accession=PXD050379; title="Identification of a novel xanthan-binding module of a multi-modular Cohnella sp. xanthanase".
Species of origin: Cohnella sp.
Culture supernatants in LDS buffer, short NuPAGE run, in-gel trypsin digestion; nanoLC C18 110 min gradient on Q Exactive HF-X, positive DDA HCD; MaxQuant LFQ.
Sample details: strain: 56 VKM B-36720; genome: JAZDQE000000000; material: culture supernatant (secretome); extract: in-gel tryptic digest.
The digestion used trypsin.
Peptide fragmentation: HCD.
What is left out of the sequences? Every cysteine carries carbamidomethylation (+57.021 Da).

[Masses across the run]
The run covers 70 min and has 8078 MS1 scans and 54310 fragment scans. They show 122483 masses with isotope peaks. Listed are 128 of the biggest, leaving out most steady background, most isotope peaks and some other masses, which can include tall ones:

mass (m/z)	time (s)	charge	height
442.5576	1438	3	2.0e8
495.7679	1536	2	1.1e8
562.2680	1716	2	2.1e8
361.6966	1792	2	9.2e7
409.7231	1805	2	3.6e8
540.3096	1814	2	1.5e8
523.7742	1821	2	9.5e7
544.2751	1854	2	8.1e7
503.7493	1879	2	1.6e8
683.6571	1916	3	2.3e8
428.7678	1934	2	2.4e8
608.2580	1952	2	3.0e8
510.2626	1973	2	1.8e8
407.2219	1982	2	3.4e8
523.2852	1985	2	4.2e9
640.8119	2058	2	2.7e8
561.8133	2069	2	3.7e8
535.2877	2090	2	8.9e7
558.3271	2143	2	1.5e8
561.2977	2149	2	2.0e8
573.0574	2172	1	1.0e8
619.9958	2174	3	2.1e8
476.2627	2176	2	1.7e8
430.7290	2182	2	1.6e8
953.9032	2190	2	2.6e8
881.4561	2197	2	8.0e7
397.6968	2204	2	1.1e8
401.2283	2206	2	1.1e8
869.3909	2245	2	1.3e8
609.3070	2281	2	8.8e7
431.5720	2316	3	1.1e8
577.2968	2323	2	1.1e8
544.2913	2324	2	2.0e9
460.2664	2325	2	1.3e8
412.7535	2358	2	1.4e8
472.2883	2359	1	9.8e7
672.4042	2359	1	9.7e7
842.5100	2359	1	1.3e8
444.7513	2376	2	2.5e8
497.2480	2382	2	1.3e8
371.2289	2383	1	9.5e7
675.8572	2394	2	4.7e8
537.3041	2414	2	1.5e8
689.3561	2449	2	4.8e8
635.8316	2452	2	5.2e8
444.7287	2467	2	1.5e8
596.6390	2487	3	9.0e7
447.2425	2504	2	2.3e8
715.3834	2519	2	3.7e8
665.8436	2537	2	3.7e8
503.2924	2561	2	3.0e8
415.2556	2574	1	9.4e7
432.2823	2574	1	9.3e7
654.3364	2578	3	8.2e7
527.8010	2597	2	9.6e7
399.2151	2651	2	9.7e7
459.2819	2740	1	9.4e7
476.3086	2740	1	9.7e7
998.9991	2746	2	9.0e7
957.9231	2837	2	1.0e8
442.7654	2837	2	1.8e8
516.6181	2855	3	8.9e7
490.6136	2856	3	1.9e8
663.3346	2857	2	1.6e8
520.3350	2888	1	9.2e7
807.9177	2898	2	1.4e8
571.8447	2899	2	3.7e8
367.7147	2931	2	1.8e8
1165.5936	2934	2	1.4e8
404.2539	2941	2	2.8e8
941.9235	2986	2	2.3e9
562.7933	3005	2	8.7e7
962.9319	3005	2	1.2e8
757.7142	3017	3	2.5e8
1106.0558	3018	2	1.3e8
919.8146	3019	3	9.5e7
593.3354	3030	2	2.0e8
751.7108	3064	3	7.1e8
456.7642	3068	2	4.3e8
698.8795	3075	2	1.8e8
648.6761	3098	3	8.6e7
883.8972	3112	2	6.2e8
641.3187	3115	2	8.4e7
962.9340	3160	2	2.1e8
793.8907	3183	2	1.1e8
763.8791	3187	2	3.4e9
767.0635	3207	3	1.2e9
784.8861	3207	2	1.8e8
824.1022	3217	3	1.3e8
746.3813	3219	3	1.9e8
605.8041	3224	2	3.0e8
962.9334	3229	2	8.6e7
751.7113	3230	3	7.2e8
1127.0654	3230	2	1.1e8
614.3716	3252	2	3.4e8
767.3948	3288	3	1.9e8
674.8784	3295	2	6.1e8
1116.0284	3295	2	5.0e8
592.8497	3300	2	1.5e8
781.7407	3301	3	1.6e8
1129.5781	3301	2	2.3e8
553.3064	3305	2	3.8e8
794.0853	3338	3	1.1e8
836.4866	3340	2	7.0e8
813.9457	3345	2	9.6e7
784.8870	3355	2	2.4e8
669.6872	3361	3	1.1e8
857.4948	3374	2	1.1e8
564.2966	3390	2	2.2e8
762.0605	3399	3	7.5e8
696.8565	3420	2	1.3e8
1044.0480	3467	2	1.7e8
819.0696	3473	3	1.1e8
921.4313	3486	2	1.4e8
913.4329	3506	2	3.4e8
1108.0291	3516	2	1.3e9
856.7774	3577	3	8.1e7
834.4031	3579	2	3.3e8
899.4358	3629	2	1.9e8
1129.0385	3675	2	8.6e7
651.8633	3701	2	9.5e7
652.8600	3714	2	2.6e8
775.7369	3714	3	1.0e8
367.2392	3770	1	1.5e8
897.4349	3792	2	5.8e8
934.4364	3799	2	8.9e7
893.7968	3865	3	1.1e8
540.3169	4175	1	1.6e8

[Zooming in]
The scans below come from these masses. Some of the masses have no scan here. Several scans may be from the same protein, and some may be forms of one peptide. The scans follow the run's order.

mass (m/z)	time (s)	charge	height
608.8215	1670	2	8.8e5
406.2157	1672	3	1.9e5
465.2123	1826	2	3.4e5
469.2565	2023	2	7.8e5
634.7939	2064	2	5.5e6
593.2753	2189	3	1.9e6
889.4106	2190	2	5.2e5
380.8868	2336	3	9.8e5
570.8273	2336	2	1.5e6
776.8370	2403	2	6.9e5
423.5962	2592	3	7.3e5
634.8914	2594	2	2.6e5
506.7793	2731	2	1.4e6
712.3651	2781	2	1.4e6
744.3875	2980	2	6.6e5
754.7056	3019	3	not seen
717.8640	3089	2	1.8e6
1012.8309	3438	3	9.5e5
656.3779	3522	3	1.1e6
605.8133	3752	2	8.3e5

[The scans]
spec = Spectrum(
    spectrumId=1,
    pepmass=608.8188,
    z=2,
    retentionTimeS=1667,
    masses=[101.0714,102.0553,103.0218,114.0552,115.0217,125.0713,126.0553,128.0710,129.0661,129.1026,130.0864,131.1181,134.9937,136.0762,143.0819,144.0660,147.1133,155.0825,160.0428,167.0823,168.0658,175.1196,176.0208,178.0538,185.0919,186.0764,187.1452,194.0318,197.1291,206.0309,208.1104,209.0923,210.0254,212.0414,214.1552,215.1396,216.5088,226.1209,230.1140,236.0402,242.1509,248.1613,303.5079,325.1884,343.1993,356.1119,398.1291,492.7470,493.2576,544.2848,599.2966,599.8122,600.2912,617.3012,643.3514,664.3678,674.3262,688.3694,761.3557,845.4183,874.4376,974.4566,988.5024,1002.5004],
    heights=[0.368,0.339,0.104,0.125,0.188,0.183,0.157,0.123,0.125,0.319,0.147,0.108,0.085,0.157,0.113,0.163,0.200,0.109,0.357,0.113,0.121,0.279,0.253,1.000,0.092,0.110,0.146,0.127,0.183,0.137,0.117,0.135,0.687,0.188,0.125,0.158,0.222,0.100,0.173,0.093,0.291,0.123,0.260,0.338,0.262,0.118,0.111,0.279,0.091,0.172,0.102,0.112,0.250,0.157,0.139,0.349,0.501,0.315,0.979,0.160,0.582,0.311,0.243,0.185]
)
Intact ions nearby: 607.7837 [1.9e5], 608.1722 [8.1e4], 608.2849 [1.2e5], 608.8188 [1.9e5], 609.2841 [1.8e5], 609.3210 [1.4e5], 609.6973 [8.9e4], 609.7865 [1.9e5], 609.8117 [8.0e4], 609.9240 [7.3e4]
Proposed peptide: LTQLSGGEQQR [near certain, 99%]
Source protein: ABC transporter ATP-binding protein (KB449_16180, A0ABT6TI80, Cohnella hashimotonis)
Peak labels: 175.1196 is y1 | 617.3012 is y5 | 674.3262 is y6 | 761.3557 is y7 | 874.4376 is y8 | 1002.5004 is y9 | 215.1396 is b2 | 343.1993 is b3 | 599.2966 is y5-H2O | 492.7470 is y9-H2O²⁺ | 197.1291 is b2-H2O | 325.1884 is b3-H2O | 187.1452 is a2 | 599.8122 is prec-H2O²⁺ | 101.0714 is Imm-Q | 102.0553 is Imm-E

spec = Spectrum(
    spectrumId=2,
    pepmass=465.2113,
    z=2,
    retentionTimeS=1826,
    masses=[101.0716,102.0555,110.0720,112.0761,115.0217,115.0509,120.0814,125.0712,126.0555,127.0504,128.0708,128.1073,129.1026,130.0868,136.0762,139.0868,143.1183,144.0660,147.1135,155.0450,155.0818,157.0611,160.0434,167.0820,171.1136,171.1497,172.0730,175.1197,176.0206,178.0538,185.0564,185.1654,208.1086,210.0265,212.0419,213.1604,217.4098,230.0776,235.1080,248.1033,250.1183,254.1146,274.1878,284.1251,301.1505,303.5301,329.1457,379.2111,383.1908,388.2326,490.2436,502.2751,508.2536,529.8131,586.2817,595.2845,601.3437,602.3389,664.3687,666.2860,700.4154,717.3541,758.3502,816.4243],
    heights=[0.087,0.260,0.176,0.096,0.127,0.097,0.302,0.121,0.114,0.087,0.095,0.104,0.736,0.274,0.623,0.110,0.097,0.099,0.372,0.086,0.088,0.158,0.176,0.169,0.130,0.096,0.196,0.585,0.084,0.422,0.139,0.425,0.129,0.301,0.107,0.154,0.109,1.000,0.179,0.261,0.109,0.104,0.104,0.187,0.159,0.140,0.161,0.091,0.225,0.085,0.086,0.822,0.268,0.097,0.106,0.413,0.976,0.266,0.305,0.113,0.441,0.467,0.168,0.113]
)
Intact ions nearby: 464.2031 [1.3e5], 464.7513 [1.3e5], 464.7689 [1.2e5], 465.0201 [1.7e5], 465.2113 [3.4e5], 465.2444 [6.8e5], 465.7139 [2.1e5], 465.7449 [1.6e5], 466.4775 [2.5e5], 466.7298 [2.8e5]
Proposed peptide: NGYSGFER [likely, 70%]
Source protein: MgtE protein (KB449_14675, A0ABT6THB4, Cohnella hashimotonis), if the peptide is right
Peak labels: 175.1197 is y1 | 508.2536 is y4 | 595.2845 is y5 | 758.3502 is y6 | 172.0730 is b2 | 490.2436 is y4-H2O | 155.0450 is b2-NH3 | 102.0555 is Imm-E | 120.0814 is Imm-F | 136.0762 is Imm-Y

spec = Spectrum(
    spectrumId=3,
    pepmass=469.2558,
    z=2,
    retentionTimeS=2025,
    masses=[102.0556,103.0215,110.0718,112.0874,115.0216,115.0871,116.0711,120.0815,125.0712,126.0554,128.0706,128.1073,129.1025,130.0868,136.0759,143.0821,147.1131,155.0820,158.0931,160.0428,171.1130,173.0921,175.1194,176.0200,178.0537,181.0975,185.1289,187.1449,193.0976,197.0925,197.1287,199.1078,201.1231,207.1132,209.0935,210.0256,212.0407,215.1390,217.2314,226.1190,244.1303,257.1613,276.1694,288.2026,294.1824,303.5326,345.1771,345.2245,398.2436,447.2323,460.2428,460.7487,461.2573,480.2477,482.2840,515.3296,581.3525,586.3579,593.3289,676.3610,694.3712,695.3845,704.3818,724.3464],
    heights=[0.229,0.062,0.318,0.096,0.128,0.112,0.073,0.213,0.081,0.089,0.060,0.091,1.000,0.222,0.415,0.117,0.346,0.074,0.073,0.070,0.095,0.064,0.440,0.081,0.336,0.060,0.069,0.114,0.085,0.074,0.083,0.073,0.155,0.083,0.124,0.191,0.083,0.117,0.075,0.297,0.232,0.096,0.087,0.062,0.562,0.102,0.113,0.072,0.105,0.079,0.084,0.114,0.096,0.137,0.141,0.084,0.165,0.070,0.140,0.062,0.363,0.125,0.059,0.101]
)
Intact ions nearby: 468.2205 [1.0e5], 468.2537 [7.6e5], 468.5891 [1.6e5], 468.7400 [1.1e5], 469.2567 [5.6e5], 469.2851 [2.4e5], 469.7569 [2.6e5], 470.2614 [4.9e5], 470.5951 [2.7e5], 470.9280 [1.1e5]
Proposed peptide: DKTIADFK [very likely, 85%]
Source protein: Carbohydrate ABC transporter substrate-binding protein (KB449_28920, A0ABT6TQF6, Cohnella hashimotonis)
Peak labels: 147.1131 is y1 | 294.1824 is y2 | 480.2477 is y4 | 593.3289 is y5 | 694.3712 is y6 | 244.1303 is b2 | 345.1771 is b3 | 129.1025 is y1-H2O | 130.0868 is y1-NH3 | 276.1694 is y2-H2O | 676.3610 is y6-H2O | 226.1190 is b2-H2O | 460.2428 is prec-H2O²⁺ | 460.7487 is prec-NH3²⁺ | 120.0815 is Imm-F

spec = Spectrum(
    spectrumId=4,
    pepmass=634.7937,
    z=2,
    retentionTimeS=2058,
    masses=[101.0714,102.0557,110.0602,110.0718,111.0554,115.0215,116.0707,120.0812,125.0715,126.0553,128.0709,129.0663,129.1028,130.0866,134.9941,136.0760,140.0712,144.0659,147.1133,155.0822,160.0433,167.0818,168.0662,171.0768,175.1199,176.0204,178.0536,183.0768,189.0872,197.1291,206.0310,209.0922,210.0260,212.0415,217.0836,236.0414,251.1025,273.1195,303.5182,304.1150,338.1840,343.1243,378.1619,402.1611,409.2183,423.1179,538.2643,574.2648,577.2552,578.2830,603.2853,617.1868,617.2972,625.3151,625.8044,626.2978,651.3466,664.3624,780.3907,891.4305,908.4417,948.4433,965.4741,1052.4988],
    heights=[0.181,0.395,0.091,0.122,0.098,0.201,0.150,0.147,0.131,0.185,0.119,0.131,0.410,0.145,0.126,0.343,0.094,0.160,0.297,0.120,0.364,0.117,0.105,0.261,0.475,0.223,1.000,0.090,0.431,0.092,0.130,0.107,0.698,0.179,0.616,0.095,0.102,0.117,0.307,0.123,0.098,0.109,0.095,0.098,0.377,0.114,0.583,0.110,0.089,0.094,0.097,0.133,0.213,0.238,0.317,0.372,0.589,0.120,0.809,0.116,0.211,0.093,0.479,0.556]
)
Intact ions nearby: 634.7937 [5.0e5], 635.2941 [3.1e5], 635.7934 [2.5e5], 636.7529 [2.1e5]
Proposed peptide: TDSGQEIEAYR [near certain, 99%]
Source protein: Cupredoxin domain-containing protein (KB449_21580, A0ABT6TL42, Cohnella hashimotonis)
Peak labels: 175.1199 is y1 | 338.1840 is y2 | 409.2183 is y3 | 538.2643 is y4 | 651.3466 is y5 | 780.3907 is y6 | 908.4417 is y7 | 965.4741 is y8 | 1052.4988 is y9 | 217.0836 is b2 | 304.1150 is b3 | 891.4305 is y7-NH3 | 948.4433 is y8-NH3 | 343.1243 is b4-H2O | 189.0872 is a2 | 273.1195 is SGQ internal | 402.1611 is SGQE internal | 101.0714 is Imm-Q | 102.0557 is Imm-E | 136.0760 is Imm-Y

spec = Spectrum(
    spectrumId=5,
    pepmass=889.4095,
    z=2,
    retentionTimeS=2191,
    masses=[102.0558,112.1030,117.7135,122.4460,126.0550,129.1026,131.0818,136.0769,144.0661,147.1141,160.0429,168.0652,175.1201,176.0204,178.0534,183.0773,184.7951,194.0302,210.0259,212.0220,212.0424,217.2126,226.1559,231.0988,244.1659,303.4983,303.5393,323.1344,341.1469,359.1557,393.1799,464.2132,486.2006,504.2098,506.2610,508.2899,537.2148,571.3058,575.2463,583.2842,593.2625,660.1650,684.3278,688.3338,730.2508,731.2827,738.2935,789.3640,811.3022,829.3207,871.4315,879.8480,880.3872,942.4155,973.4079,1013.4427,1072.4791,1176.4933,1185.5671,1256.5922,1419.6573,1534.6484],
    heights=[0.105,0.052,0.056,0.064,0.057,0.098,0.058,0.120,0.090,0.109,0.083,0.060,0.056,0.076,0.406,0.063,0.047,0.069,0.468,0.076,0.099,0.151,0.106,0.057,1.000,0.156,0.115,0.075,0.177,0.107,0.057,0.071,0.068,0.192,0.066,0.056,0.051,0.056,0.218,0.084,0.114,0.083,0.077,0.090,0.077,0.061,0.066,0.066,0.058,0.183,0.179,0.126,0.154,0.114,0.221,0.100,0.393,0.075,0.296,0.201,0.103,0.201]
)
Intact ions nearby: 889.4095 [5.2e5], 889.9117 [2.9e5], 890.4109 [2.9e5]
Proposed peptide: EAGTYAIVCETHSDPK [near certain, 99%]
Source protein: Cupredoxin domain-containing protein (KB449_21580, A0ABT6TL42, Cohnella hashimotonis)
Peak labels: 147.1141 is y1 | 244.1659 is y2 | 583.2842 is y5 | 684.3278 is y6 | 973.4079 is y8 | 1072.4791 is y9 | 1185.5671 is y10 | 1256.5922 is y11 | 1419.6573 is y12 | 789.3640 is y14²⁺ | 359.1557 is b4 | 593.2625 is b6 | 1534.6484 is b14 | 129.1026 is y1-H2O | 226.1559 is y2-H2O | 183.0773 is b2-H2O | 341.1469 is b4-H2O | 504.2098 is b5-H2O | 575.2463 is b6-H2O | 688.3338 is b7-H2O | 102.0558 is a1 | 880.3872 is prec-H2O²⁺ | 231.0988 is ET internal | 393.1799 is AGTY internal | 136.0769 is Imm-Y

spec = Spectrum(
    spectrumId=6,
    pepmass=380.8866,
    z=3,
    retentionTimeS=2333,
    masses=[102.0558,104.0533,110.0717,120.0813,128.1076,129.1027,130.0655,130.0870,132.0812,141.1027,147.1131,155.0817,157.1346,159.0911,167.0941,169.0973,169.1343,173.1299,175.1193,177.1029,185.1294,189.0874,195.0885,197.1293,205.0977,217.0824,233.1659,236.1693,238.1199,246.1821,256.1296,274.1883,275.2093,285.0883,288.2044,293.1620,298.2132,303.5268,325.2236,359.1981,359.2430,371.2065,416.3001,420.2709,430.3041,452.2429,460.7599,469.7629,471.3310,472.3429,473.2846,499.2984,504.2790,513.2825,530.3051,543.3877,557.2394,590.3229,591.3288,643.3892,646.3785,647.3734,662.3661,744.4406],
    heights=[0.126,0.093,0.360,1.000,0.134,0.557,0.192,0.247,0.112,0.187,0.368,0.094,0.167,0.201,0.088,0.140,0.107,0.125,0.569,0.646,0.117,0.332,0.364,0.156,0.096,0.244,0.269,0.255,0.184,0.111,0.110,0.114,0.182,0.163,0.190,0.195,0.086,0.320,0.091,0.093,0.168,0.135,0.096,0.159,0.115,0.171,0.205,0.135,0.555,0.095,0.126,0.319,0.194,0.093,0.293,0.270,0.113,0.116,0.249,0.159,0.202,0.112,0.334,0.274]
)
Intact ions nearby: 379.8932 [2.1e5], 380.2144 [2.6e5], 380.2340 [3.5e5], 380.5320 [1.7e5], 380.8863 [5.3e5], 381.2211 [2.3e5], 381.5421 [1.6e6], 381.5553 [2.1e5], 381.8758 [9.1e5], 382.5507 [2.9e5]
Proposed peptide: WDPGTIPVKK [very likely, 90%]
Source protein: Cupredoxin domain-containing protein (KB449_21580, A0ABT6TL42, Cohnella hashimotonis)
Peak labels: 147.1131 is y1 | 275.2093 is y2 | 471.3310 is y4 | 236.1693 is y4²⁺ | 420.2709 is y8²⁺ | 557.2394 is b5 | 129.1027 is y1-H2O | 130.0870 is y1-NH3 | 159.0911 is Imm-W

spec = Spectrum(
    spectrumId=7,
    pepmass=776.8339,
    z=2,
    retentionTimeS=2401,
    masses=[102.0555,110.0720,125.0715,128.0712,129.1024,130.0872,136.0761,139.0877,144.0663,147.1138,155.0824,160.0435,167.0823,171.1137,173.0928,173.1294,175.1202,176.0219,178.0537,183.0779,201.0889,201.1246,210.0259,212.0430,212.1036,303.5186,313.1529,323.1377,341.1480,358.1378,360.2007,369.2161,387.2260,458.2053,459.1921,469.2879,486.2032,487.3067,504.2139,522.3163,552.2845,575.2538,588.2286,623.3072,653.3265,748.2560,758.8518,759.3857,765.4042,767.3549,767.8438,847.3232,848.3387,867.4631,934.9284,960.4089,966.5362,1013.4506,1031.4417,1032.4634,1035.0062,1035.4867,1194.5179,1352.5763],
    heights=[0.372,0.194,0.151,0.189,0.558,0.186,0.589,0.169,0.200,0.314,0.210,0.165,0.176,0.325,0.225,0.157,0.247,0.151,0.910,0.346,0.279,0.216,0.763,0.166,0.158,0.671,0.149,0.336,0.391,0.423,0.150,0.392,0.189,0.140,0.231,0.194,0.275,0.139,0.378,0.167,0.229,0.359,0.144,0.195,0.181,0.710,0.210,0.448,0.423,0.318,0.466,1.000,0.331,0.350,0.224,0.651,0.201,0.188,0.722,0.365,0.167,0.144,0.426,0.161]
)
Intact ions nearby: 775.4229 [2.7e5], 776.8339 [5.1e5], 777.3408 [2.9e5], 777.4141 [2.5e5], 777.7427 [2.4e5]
Compared with scan 5, the neutral mass is about 225.15 Da lighter. Moved by the same mass: scan 5's y5 to 358.1378 (y3 here), y8 to 748.2560 (y6 here), y9 to 847.3232 (y7 here), y10 to 960.4089 (y8 here), y11 to 1031.4417 (y9 here).
Proposed peptide: EAGTYAIVCETHSD [near certain, 99%]
Source protein: Cupredoxin domain-containing protein (KB449_21580, A0ABT6TL42, Cohnella hashimotonis)
Peak labels: 358.1378 is y3 | 459.1921 is y4 | 588.2286 is y5 | 748.2560 is y6 | 847.3232 is y7 | 960.4089 is y8 | 1031.4417 is y9 | 1194.5179 is y10 | 1352.5763 is y12 | 201.0889 is b2 | 1013.4506 is y9-H2O | 183.0779 is b2-H2O | 341.1480 is b4-H2O | 504.2139 is b5-H2O | 575.2538 is b6-H2O | 102.0555 is a1 | 173.0928 is a2 | 110.0720 is Imm-H | 136.0761 is Imm-Y

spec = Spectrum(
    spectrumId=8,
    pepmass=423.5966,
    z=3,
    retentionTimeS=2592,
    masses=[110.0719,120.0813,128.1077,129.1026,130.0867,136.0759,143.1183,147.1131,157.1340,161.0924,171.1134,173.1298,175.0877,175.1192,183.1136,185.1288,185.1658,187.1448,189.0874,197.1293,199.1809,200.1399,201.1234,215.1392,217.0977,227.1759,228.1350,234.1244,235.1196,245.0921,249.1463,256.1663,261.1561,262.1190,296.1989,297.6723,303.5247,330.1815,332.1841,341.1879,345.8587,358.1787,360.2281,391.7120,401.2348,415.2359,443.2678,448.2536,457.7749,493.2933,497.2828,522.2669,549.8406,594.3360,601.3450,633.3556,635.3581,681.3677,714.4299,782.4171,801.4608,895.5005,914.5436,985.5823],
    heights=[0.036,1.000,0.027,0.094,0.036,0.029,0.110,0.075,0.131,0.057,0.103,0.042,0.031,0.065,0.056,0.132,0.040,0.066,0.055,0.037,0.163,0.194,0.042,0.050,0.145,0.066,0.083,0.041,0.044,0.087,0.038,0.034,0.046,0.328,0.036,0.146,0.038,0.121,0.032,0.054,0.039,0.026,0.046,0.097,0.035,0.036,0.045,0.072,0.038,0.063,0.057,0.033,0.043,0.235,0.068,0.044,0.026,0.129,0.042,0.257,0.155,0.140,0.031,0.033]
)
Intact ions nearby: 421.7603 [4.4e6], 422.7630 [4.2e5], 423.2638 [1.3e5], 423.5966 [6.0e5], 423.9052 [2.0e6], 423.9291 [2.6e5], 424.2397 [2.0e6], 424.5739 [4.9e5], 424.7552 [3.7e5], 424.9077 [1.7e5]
Proposed peptide: VAIAISLSNRPK [near certain, 99%]
Source protein: ABC transporter ATP-binding protein (KB449_16180, A0ABT6TI80, Cohnella hashimotonis)
Peak labels: 147.1131 is y1 | 601.3450 is y5 | 714.4299 is y6 | 801.4608 is y7 | 401.2348 is y7²⁺ | 914.5436 is y8 | 457.7749 is y8²⁺ | 985.5823 is y9 | 493.2933 is y9²⁺ | 549.8406 is y10²⁺ | 171.1134 is b2 | 129.1026 is y1-H2O | 130.0867 is y1-NH3 | 497.2828 is y4-NH3 | 249.1463 is y4-NH3²⁺ | 143.1183 is a2

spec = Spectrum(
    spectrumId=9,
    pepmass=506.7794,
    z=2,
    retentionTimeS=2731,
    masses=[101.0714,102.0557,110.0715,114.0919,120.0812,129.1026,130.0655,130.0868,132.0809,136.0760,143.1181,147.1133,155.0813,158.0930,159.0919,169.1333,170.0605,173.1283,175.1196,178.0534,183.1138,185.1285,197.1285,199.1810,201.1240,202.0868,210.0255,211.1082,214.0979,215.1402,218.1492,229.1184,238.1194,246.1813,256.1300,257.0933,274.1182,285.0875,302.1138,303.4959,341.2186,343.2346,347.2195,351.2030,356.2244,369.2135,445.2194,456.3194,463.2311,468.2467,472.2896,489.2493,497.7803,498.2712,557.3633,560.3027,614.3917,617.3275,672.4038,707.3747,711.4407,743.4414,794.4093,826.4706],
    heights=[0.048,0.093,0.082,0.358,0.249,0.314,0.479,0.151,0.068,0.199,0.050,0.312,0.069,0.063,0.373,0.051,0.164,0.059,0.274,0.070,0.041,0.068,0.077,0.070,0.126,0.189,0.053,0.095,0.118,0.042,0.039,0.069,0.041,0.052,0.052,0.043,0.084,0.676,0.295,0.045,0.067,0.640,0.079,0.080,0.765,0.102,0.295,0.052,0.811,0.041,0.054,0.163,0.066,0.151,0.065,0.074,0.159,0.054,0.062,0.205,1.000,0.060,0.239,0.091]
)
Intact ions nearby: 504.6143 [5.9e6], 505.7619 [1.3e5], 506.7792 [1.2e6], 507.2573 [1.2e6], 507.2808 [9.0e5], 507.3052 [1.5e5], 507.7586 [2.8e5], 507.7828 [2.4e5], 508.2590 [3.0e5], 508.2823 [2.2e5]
Compared with scan 6, the neutral mass is about 128.09 Da lighter. Shared peaks include scan 6's y1. Shifted by that mass, divided by the ion's charge: that scan's y4 to 343.2346 (y3 here), y8²⁺ to 356.2244 (y7²⁺ here).
Proposed peptide: WDPGTIPVK [near certain, 99%]
Source protein: Cupredoxin domain-containing protein (KB449_21580, A0ABT6TL42, Cohnella hashimotonis)
Peak labels: 147.1133 is y1 | 246.1813 is y2 | 343.2346 is y3 | 456.3194 is y4 | 557.3633 is y5 | 614.3917 is y6 | 711.4407 is y7 | 356.2244 is y7²⁺ | 826.4706 is y8 | 302.1138 is b2 | 129.1026 is y1-H2O | 130.0868 is y1-NH3 | 347.2195 is y7-H2O²⁺ | 274.1182 is a2 | 238.1194 is PGT-H2O internal | 256.1300 is PGT internal | 369.2135 is PGTI internal | 159.0919 is Imm-W

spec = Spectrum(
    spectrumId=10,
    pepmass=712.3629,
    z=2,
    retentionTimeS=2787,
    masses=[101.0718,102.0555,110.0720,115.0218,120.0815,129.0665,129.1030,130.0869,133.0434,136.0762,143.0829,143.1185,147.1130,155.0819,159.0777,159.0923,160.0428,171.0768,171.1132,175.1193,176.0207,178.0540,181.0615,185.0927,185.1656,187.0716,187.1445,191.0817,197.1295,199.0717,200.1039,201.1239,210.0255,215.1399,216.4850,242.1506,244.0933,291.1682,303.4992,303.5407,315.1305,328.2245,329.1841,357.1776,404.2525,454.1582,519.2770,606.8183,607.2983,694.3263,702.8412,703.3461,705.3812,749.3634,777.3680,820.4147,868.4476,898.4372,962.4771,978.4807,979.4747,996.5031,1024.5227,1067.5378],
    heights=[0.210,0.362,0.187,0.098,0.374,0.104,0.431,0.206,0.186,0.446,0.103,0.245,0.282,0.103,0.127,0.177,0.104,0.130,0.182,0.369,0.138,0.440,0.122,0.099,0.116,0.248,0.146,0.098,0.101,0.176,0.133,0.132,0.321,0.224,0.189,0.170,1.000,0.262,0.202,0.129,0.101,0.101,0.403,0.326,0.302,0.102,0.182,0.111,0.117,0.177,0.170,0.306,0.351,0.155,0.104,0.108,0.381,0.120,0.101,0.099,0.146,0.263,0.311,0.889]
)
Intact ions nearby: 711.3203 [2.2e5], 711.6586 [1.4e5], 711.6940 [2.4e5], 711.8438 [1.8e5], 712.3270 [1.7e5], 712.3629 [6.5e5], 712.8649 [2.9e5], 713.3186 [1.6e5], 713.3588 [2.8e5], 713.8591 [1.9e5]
Proposed peptide: DAGIAQYSVDIGSK [near certain, 99%]
Source protein: Carbohydrate ABC transporter substrate-binding protein (KB449_28920, A0ABT6TQF6, Cohnella hashimotonis)
Peak labels: 147.1130 is y1 | 291.1682 is y3 | 404.2525 is y4 | 519.2770 is y5 | 705.3812 is y7 | 868.4476 is y8 | 996.5031 is y9 | 1067.5378 is y10 | 187.0716 is b2 | 244.0933 is b3 | 357.1776 is b4 | 129.1030 is y1-H2O | 130.0869 is y1-NH3 | 979.4747 is y9-NH3 | 159.0777 is a2 | 329.1841 is a4 | 703.3461 is prec-H2O²⁺ | 129.0665 is AG internal | 143.1185 is GI-CO internal | 171.1132 is GI internal | 200.1039 is AQ internal | 242.1506 is AGI internal | 101.0718 is Imm-Q | 136.0762 is Imm-Y

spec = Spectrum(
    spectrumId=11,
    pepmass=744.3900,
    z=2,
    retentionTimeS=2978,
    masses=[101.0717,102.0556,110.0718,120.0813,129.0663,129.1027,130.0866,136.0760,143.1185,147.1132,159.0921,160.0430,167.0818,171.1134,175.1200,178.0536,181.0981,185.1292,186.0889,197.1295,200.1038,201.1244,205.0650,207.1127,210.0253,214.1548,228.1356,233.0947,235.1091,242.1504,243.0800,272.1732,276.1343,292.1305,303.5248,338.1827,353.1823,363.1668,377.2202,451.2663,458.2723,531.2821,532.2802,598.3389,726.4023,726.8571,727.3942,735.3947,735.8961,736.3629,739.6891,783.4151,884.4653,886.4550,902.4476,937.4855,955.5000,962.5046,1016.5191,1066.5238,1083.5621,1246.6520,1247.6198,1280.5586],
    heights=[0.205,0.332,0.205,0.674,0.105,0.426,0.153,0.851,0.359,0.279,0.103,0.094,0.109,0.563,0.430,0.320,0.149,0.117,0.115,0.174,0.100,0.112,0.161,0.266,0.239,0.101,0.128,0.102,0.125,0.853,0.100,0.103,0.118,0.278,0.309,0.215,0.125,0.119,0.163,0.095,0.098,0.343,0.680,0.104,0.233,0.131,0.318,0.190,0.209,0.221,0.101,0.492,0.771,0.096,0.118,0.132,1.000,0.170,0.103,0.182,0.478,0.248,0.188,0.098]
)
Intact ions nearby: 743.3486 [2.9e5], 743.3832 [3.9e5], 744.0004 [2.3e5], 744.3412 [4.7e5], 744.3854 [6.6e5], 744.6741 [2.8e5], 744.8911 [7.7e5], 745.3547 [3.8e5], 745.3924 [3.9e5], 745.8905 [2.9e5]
Proposed peptide: ALGYQATGGAFIYR [likely, 80%] or GLAYQATGGAFIYR [long shot, 10%]
Peak labels for the first candidate: 175.1200 is y1 | 338.1827 is y2 | 451.2663 is y3 | 598.3389 is y4 | 726.4023 is y6 | 783.4151 is y7 | 884.4653 is y8 | 955.5000 is y9 | 1083.5621 is y10 | 185.1292 is b2 | 242.1504 is b3 | 937.4855 is y9-H2O | 1066.5238 is y10-NH3 | 214.1548 is a3 | 735.3947 is prec-H2O²⁺ | 129.0663 is GA internal | 143.1185 is LG-CO internal | 171.1134 is LG internal | 186.0889 is GGA internal | 200.1038 is QA internal | 276.1343 is GAF internal | 292.1305 is YQ internal | 363.1668 is YQA internal | 101.0717 is Imm-Q | 120.0813 is Imm-F | 136.0760 is Imm-Y | 735.8961 is prec-H2O²⁺ 13C

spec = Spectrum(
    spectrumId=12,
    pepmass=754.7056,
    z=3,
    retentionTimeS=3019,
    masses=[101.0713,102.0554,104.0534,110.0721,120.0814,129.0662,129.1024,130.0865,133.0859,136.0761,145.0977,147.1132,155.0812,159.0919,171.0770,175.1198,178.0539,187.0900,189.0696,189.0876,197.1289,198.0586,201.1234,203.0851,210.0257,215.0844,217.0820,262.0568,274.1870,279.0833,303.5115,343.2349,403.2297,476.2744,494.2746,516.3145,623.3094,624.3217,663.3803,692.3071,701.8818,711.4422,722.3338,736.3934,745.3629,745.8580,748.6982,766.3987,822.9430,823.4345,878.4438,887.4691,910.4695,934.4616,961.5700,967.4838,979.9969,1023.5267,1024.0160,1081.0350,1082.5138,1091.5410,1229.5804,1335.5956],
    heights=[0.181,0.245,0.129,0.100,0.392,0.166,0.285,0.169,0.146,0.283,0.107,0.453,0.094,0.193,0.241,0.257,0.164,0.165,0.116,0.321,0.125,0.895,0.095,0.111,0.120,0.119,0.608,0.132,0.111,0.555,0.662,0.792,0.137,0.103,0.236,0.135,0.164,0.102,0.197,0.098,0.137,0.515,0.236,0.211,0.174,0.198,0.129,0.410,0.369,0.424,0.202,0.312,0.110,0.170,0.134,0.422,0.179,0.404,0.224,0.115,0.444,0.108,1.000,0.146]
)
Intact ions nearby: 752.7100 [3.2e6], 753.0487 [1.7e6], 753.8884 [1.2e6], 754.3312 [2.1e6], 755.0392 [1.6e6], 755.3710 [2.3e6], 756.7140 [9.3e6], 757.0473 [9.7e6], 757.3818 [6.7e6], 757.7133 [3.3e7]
Against scan 9, this peptide measures about 1249.55 Da heavier. Shared peaks include scan 9's y1, y3 and y7.
Proposed peptide: TDSGQEIEAYRWDPGTIPVK [near certain, 99%]
Source protein: Cupredoxin domain-containing protein (KB449_21580, A0ABT6TL42, Cohnella hashimotonis)
Peak labels: 147.1132 is y1 | 343.2349 is y3 | 711.4422 is y7 | 701.8818 is y12²⁺ | 766.3987 is y13²⁺ | 822.9430 is y14²⁺ | 887.4691 is y15²⁺ | 979.9969 is y17²⁺ | 1023.5267 is y18²⁺ | 1081.0350 is y19²⁺ | 217.0820 is b2 | 129.1024 is y1-H2O | 130.0865 is y1-NH3 | 189.0876 is a2 | 748.6982 is prec-H2O³⁺ | 101.0713 is Imm-Q | 102.0554 is Imm-E | 136.0761 is Imm-Y | 159.0919 is Imm-W

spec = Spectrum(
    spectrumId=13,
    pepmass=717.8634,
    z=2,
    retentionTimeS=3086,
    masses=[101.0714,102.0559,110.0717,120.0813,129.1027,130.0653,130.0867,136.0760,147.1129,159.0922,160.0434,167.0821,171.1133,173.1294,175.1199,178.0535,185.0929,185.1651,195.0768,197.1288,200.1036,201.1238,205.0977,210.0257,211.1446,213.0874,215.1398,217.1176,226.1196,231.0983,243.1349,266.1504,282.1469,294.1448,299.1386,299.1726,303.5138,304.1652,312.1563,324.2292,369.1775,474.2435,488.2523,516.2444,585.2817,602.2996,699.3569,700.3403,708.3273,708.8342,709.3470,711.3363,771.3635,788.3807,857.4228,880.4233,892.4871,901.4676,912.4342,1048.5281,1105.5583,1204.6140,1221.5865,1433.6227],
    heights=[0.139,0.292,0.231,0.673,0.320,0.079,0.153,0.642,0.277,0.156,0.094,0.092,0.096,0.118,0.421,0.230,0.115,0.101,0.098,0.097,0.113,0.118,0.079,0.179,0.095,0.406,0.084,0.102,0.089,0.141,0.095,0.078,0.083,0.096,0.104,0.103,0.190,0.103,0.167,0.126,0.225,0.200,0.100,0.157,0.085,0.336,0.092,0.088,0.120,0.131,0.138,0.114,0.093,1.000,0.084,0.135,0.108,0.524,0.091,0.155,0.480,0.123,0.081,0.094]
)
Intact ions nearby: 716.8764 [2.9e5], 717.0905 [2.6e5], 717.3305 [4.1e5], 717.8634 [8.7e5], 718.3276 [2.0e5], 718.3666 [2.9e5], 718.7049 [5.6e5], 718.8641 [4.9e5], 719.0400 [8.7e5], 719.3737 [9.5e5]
Proposed peptide: ETVGFIWQNNAR [near certain, 99%]
Source protein: ABC transporter ATP-binding protein (KB449_16180, A0ABT6TI80, Cohnella hashimotonis)
Peak labels: 175.1199 is y1 | 474.2435 is y4 | 602.2996 is y5 | 788.3807 is y6 | 901.4676 is y7 | 1048.5281 is y8 | 1105.5583 is y9 | 1204.6140 is y10 | 231.0983 is b2 | 585.2817 is y5-NH3 | 771.3635 is y6-NH3 | 213.0874 is b2-H2O | 312.1563 is b3-H2O | 369.1775 is b4-H2O | 516.2444 is b5-H2O | 102.0559 is a1 | 709.3470 is prec-NH3²⁺ | 173.1294 is TV-CO internal | 201.1238 is TV internal | 205.0977 is GF internal | 304.1652 is VGF internal | 101.0714 is Imm-Q | 120.0813 is Imm-F | 159.0922 is Imm-W

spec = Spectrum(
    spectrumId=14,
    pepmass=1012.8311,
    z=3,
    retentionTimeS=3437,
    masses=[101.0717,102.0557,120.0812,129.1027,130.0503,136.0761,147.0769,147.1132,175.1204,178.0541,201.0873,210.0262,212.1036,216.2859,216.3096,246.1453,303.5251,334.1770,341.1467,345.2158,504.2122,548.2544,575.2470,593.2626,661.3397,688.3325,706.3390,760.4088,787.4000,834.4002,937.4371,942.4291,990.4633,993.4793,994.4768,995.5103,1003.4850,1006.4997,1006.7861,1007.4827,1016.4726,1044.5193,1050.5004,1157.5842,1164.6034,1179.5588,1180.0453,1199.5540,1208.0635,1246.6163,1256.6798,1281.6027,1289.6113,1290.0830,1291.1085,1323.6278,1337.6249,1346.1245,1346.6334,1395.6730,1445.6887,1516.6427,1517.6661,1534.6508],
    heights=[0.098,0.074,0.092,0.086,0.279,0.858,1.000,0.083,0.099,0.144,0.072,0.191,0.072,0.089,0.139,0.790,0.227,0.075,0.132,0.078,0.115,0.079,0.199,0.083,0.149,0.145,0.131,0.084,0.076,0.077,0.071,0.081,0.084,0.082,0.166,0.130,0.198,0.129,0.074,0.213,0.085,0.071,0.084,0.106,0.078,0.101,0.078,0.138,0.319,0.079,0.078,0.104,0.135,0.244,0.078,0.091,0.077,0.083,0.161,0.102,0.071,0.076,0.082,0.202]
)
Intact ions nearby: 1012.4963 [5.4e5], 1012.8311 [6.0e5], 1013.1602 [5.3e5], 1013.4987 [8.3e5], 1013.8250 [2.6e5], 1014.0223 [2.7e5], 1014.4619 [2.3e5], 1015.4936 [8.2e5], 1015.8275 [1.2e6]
Proposed peptide: EAGTYAIVCETHSDPKDGVPMVGYLVVQ as its M+1 isotope [very likely, 90%]
Source protein: Cupredoxin domain-containing protein (KB449_21580, A0ABT6TL42, Cohnella hashimotonis)
Peak labels: 147.0769 is y1 | 246.1453 is y2 | 345.2158 is y3 | 201.0873 is b2 | 593.2626 is b6 | 706.3390 is b7 | 1534.6508 is b14 | 1179.5588 is b22²⁺ | 1208.0635 is b23²⁺ | 1346.1245 is b25²⁺ | 1395.6730 is b26²⁺ | 130.0503 is y1-NH3 | 760.4088 is y7-NH3 | 341.1467 is b4-H2O | 504.2122 is b5-H2O | 575.2470 is b6-H2O | 688.3325 is b7-H2O | 787.4000 is b8-H2O | 1516.6427 is b14-H2O | 1199.5540 is b23-NH3²⁺ | 1337.6249 is b25-NH3²⁺ | 102.0557 is a1 | 1006.4997 is prec-H2O³⁺ | 334.1770 is GYL internal | 548.2544 is PMVGY internal | 661.3397 is PMVGYL internal | 101.0717 is Imm-Q | 136.0761 is Imm-Y | 1346.6334 is b25²⁺ 13C

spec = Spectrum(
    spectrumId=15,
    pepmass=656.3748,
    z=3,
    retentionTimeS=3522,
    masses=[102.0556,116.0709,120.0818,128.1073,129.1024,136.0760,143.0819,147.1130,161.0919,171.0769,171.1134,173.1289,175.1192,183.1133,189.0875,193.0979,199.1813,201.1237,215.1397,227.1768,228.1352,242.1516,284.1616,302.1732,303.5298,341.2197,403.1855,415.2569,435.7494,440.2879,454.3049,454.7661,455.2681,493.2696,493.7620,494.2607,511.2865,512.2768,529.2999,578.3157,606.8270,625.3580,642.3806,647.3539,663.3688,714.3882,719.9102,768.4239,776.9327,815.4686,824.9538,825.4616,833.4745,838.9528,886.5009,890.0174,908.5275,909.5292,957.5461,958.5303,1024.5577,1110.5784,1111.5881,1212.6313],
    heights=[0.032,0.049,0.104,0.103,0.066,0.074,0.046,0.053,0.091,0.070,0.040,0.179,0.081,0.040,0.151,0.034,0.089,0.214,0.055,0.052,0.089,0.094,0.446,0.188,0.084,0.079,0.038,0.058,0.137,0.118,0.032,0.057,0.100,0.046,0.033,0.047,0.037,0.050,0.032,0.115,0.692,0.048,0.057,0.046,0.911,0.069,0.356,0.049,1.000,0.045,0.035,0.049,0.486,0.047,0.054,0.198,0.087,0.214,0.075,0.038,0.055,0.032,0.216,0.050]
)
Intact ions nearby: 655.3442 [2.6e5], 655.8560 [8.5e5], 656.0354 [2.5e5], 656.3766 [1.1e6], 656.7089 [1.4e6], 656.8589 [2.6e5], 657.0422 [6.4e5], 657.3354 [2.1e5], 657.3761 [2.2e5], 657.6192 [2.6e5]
Proposed peptide: STLLNILGGLDRPSAGQVR [near certain, 99%]
Source protein: ABC transporter ATP-binding protein (KB449_16180, A0ABT6TI80, Cohnella hashimotonis)
Peak labels: 175.1192 is y1 | 714.3882 is y7 | 435.7494 is y8²⁺ | 578.3157 is y11²⁺ | 606.8270 is y12²⁺ | 663.3688 is y13²⁺ | 719.9102 is y14²⁺ | 776.9327 is y15²⁺ | 833.4745 is y16²⁺ | 890.0174 is y17²⁺ | 189.0875 is b2 | 302.1732 is b3 | 415.2569 is b4 | 529.2999 is b5 | 642.3806 is b6 | 768.4239 is y15-NH3²⁺ | 824.9538 is y16-NH3²⁺ | 171.0769 is b2-H2O | 284.1616 is b3-H2O | 511.2865 is b5-H2O | 512.2768 is b5-NH3 | 625.3580 is b6-NH3 | 838.9528 is b17-NH3²⁺ | 161.0919 is a2 | 171.1134 is LG internal | 199.1813 is LL-CO internal | 215.1397 is TL internal | 227.1768 is LL internal | 228.1352 is LN internal | 341.2197 is LLN internal | 454.3049 is LLNI internal | 825.4616 is y16-NH3²⁺ 13C

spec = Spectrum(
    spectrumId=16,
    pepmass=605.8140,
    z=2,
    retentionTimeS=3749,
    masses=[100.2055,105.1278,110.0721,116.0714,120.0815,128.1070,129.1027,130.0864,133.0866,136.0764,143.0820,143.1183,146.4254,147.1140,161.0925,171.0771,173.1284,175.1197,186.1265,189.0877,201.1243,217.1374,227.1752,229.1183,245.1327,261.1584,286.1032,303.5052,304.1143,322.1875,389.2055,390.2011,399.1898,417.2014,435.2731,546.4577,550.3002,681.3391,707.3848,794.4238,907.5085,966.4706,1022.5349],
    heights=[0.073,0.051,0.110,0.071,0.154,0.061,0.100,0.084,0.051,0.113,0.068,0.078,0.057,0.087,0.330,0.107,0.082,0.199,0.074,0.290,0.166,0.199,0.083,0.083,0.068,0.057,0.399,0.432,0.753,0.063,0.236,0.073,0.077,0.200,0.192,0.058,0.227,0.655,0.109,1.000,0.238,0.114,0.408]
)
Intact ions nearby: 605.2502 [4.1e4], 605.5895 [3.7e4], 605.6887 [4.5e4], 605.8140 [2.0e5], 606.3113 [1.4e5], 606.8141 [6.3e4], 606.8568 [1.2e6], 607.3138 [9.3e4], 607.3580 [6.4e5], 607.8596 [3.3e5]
Proposed peptide: TSDIIMDIFR [near certain, 99%]
Source protein: ABC transporter ATP-binding protein (KB449_16180, A0ABT6TI80, Cohnella hashimotonis)
Peak labels: 175.1197 is y1 | 322.1875 is y2 | 435.2731 is y3 | 550.3002 is y4 | 681.3391 is y5 | 794.4238 is y6 | 907.5085 is y7 | 1022.5349 is y8 | 189.0877 is b2 | 304.1143 is b3 | 417.2014 is b4 | 389.2055 is y6-NH3²⁺ | 171.0771 is b2-H2O | 286.1032 is b3-H2O | 399.1898 is b4-H2O | 161.0925 is a2 | 201.1243 is DI-CO internal | 217.1374 is IM-CO internal | 227.1752 is II internal | 229.1183 is DI internal | 245.1327 is IM internal | 261.1584 is IF internal | 120.0815 is Imm-F

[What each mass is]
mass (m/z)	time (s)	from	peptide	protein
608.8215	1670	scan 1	LTQLSGGEQQR	ABC transporter ATP-binding protein (A0ABT6TI80)
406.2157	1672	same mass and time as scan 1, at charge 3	LTQLSGGEQQR	ABC transporter ATP-binding protein (A0ABT6TI80)
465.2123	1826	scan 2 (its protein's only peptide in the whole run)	NGYSGFER (uncertain)	MgtE protein (A0ABT6THB4), if the peptide is right (rests on one peptide)
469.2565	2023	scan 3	DKTIADFK	Carbohydrate ABC transporter substrate-binding protein (A0ABT6TQF6)
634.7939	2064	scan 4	TDSGQEIEAYR	Cupredoxin domain-containing protein (A0ABT6TL42)
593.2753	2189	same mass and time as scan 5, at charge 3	EAGTYAIVCETHSDPK	Cupredoxin domain-containing protein (A0ABT6TL42)
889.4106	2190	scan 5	EAGTYAIVCETHSDPK	Cupredoxin domain-containing protein (A0ABT6TL42)
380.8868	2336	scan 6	WDPGTIPVKK	Cupredoxin domain-containing protein (A0ABT6TL42)
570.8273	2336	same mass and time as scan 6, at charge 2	WDPGTIPVKK	Cupredoxin domain-containing protein (A0ABT6TL42)
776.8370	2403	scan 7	EAGTYAIVCETHSD	Cupredoxin domain-containing protein (A0ABT6TL42)
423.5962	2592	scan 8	VAIAISLSNRPK	ABC transporter ATP-binding protein (A0ABT6TI80)
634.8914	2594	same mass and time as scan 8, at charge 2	VAIAISLSNRPK	ABC transporter ATP-binding protein (A0ABT6TI80)
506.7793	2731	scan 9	WDPGTIPVK	Cupredoxin domain-containing protein (A0ABT6TL42)
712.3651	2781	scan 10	DAGIAQYSVDIGSK	Carbohydrate ABC transporter substrate-binding protein (A0ABT6TQF6)
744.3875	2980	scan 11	ALGYQATGGAFIYR (uncertain)	-
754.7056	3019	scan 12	TDSGQEIEAYRWDPGTIPVK	Cupredoxin domain-containing protein (A0ABT6TL42)
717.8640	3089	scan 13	ETVGFIWQNNAR	ABC transporter ATP-binding protein (A0ABT6TI80)
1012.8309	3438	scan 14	EAGTYAIVCETHSDPKDGVPMVGYLVVQ as its M+1 isotope	Cupredoxin domain-containing protein (A0ABT6TL42)
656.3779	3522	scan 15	STLLNILGGLDRPSAGQVR	ABC transporter ATP-binding protein (A0ABT6TI80)
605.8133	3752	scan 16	TSDIIMDIFR	ABC transporter ATP-binding protein (A0ABT6TI80)

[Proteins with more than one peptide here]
- Scans 1, 8, 13, 15 and 16: 5 peptides of ABC transporter ATP-binding protein (KB449_16180, A0ABT6TI80, Cohnella hashimotonis). These scans cover residues 45-63, 83-94, 138-160 and 175-184 of its 295 residues.
- Scans 3 and 10: 2 peptides of Carbohydrate ABC transporter substrate-binding protein (KB449_28920, A0ABT6TQF6, Cohnella hashimotonis). These scans cover residues 151-164 and 449-456 of its 468 residues.
- Scans 4, 5, 6, 7, 9, 12 and 14: 7 peptides of Cupredoxin domain-containing protein (KB449_21580, A0ABT6TL42, Cohnella hashimotonis). These scans cover residues 59-79 and 122-149 of its 149 residues.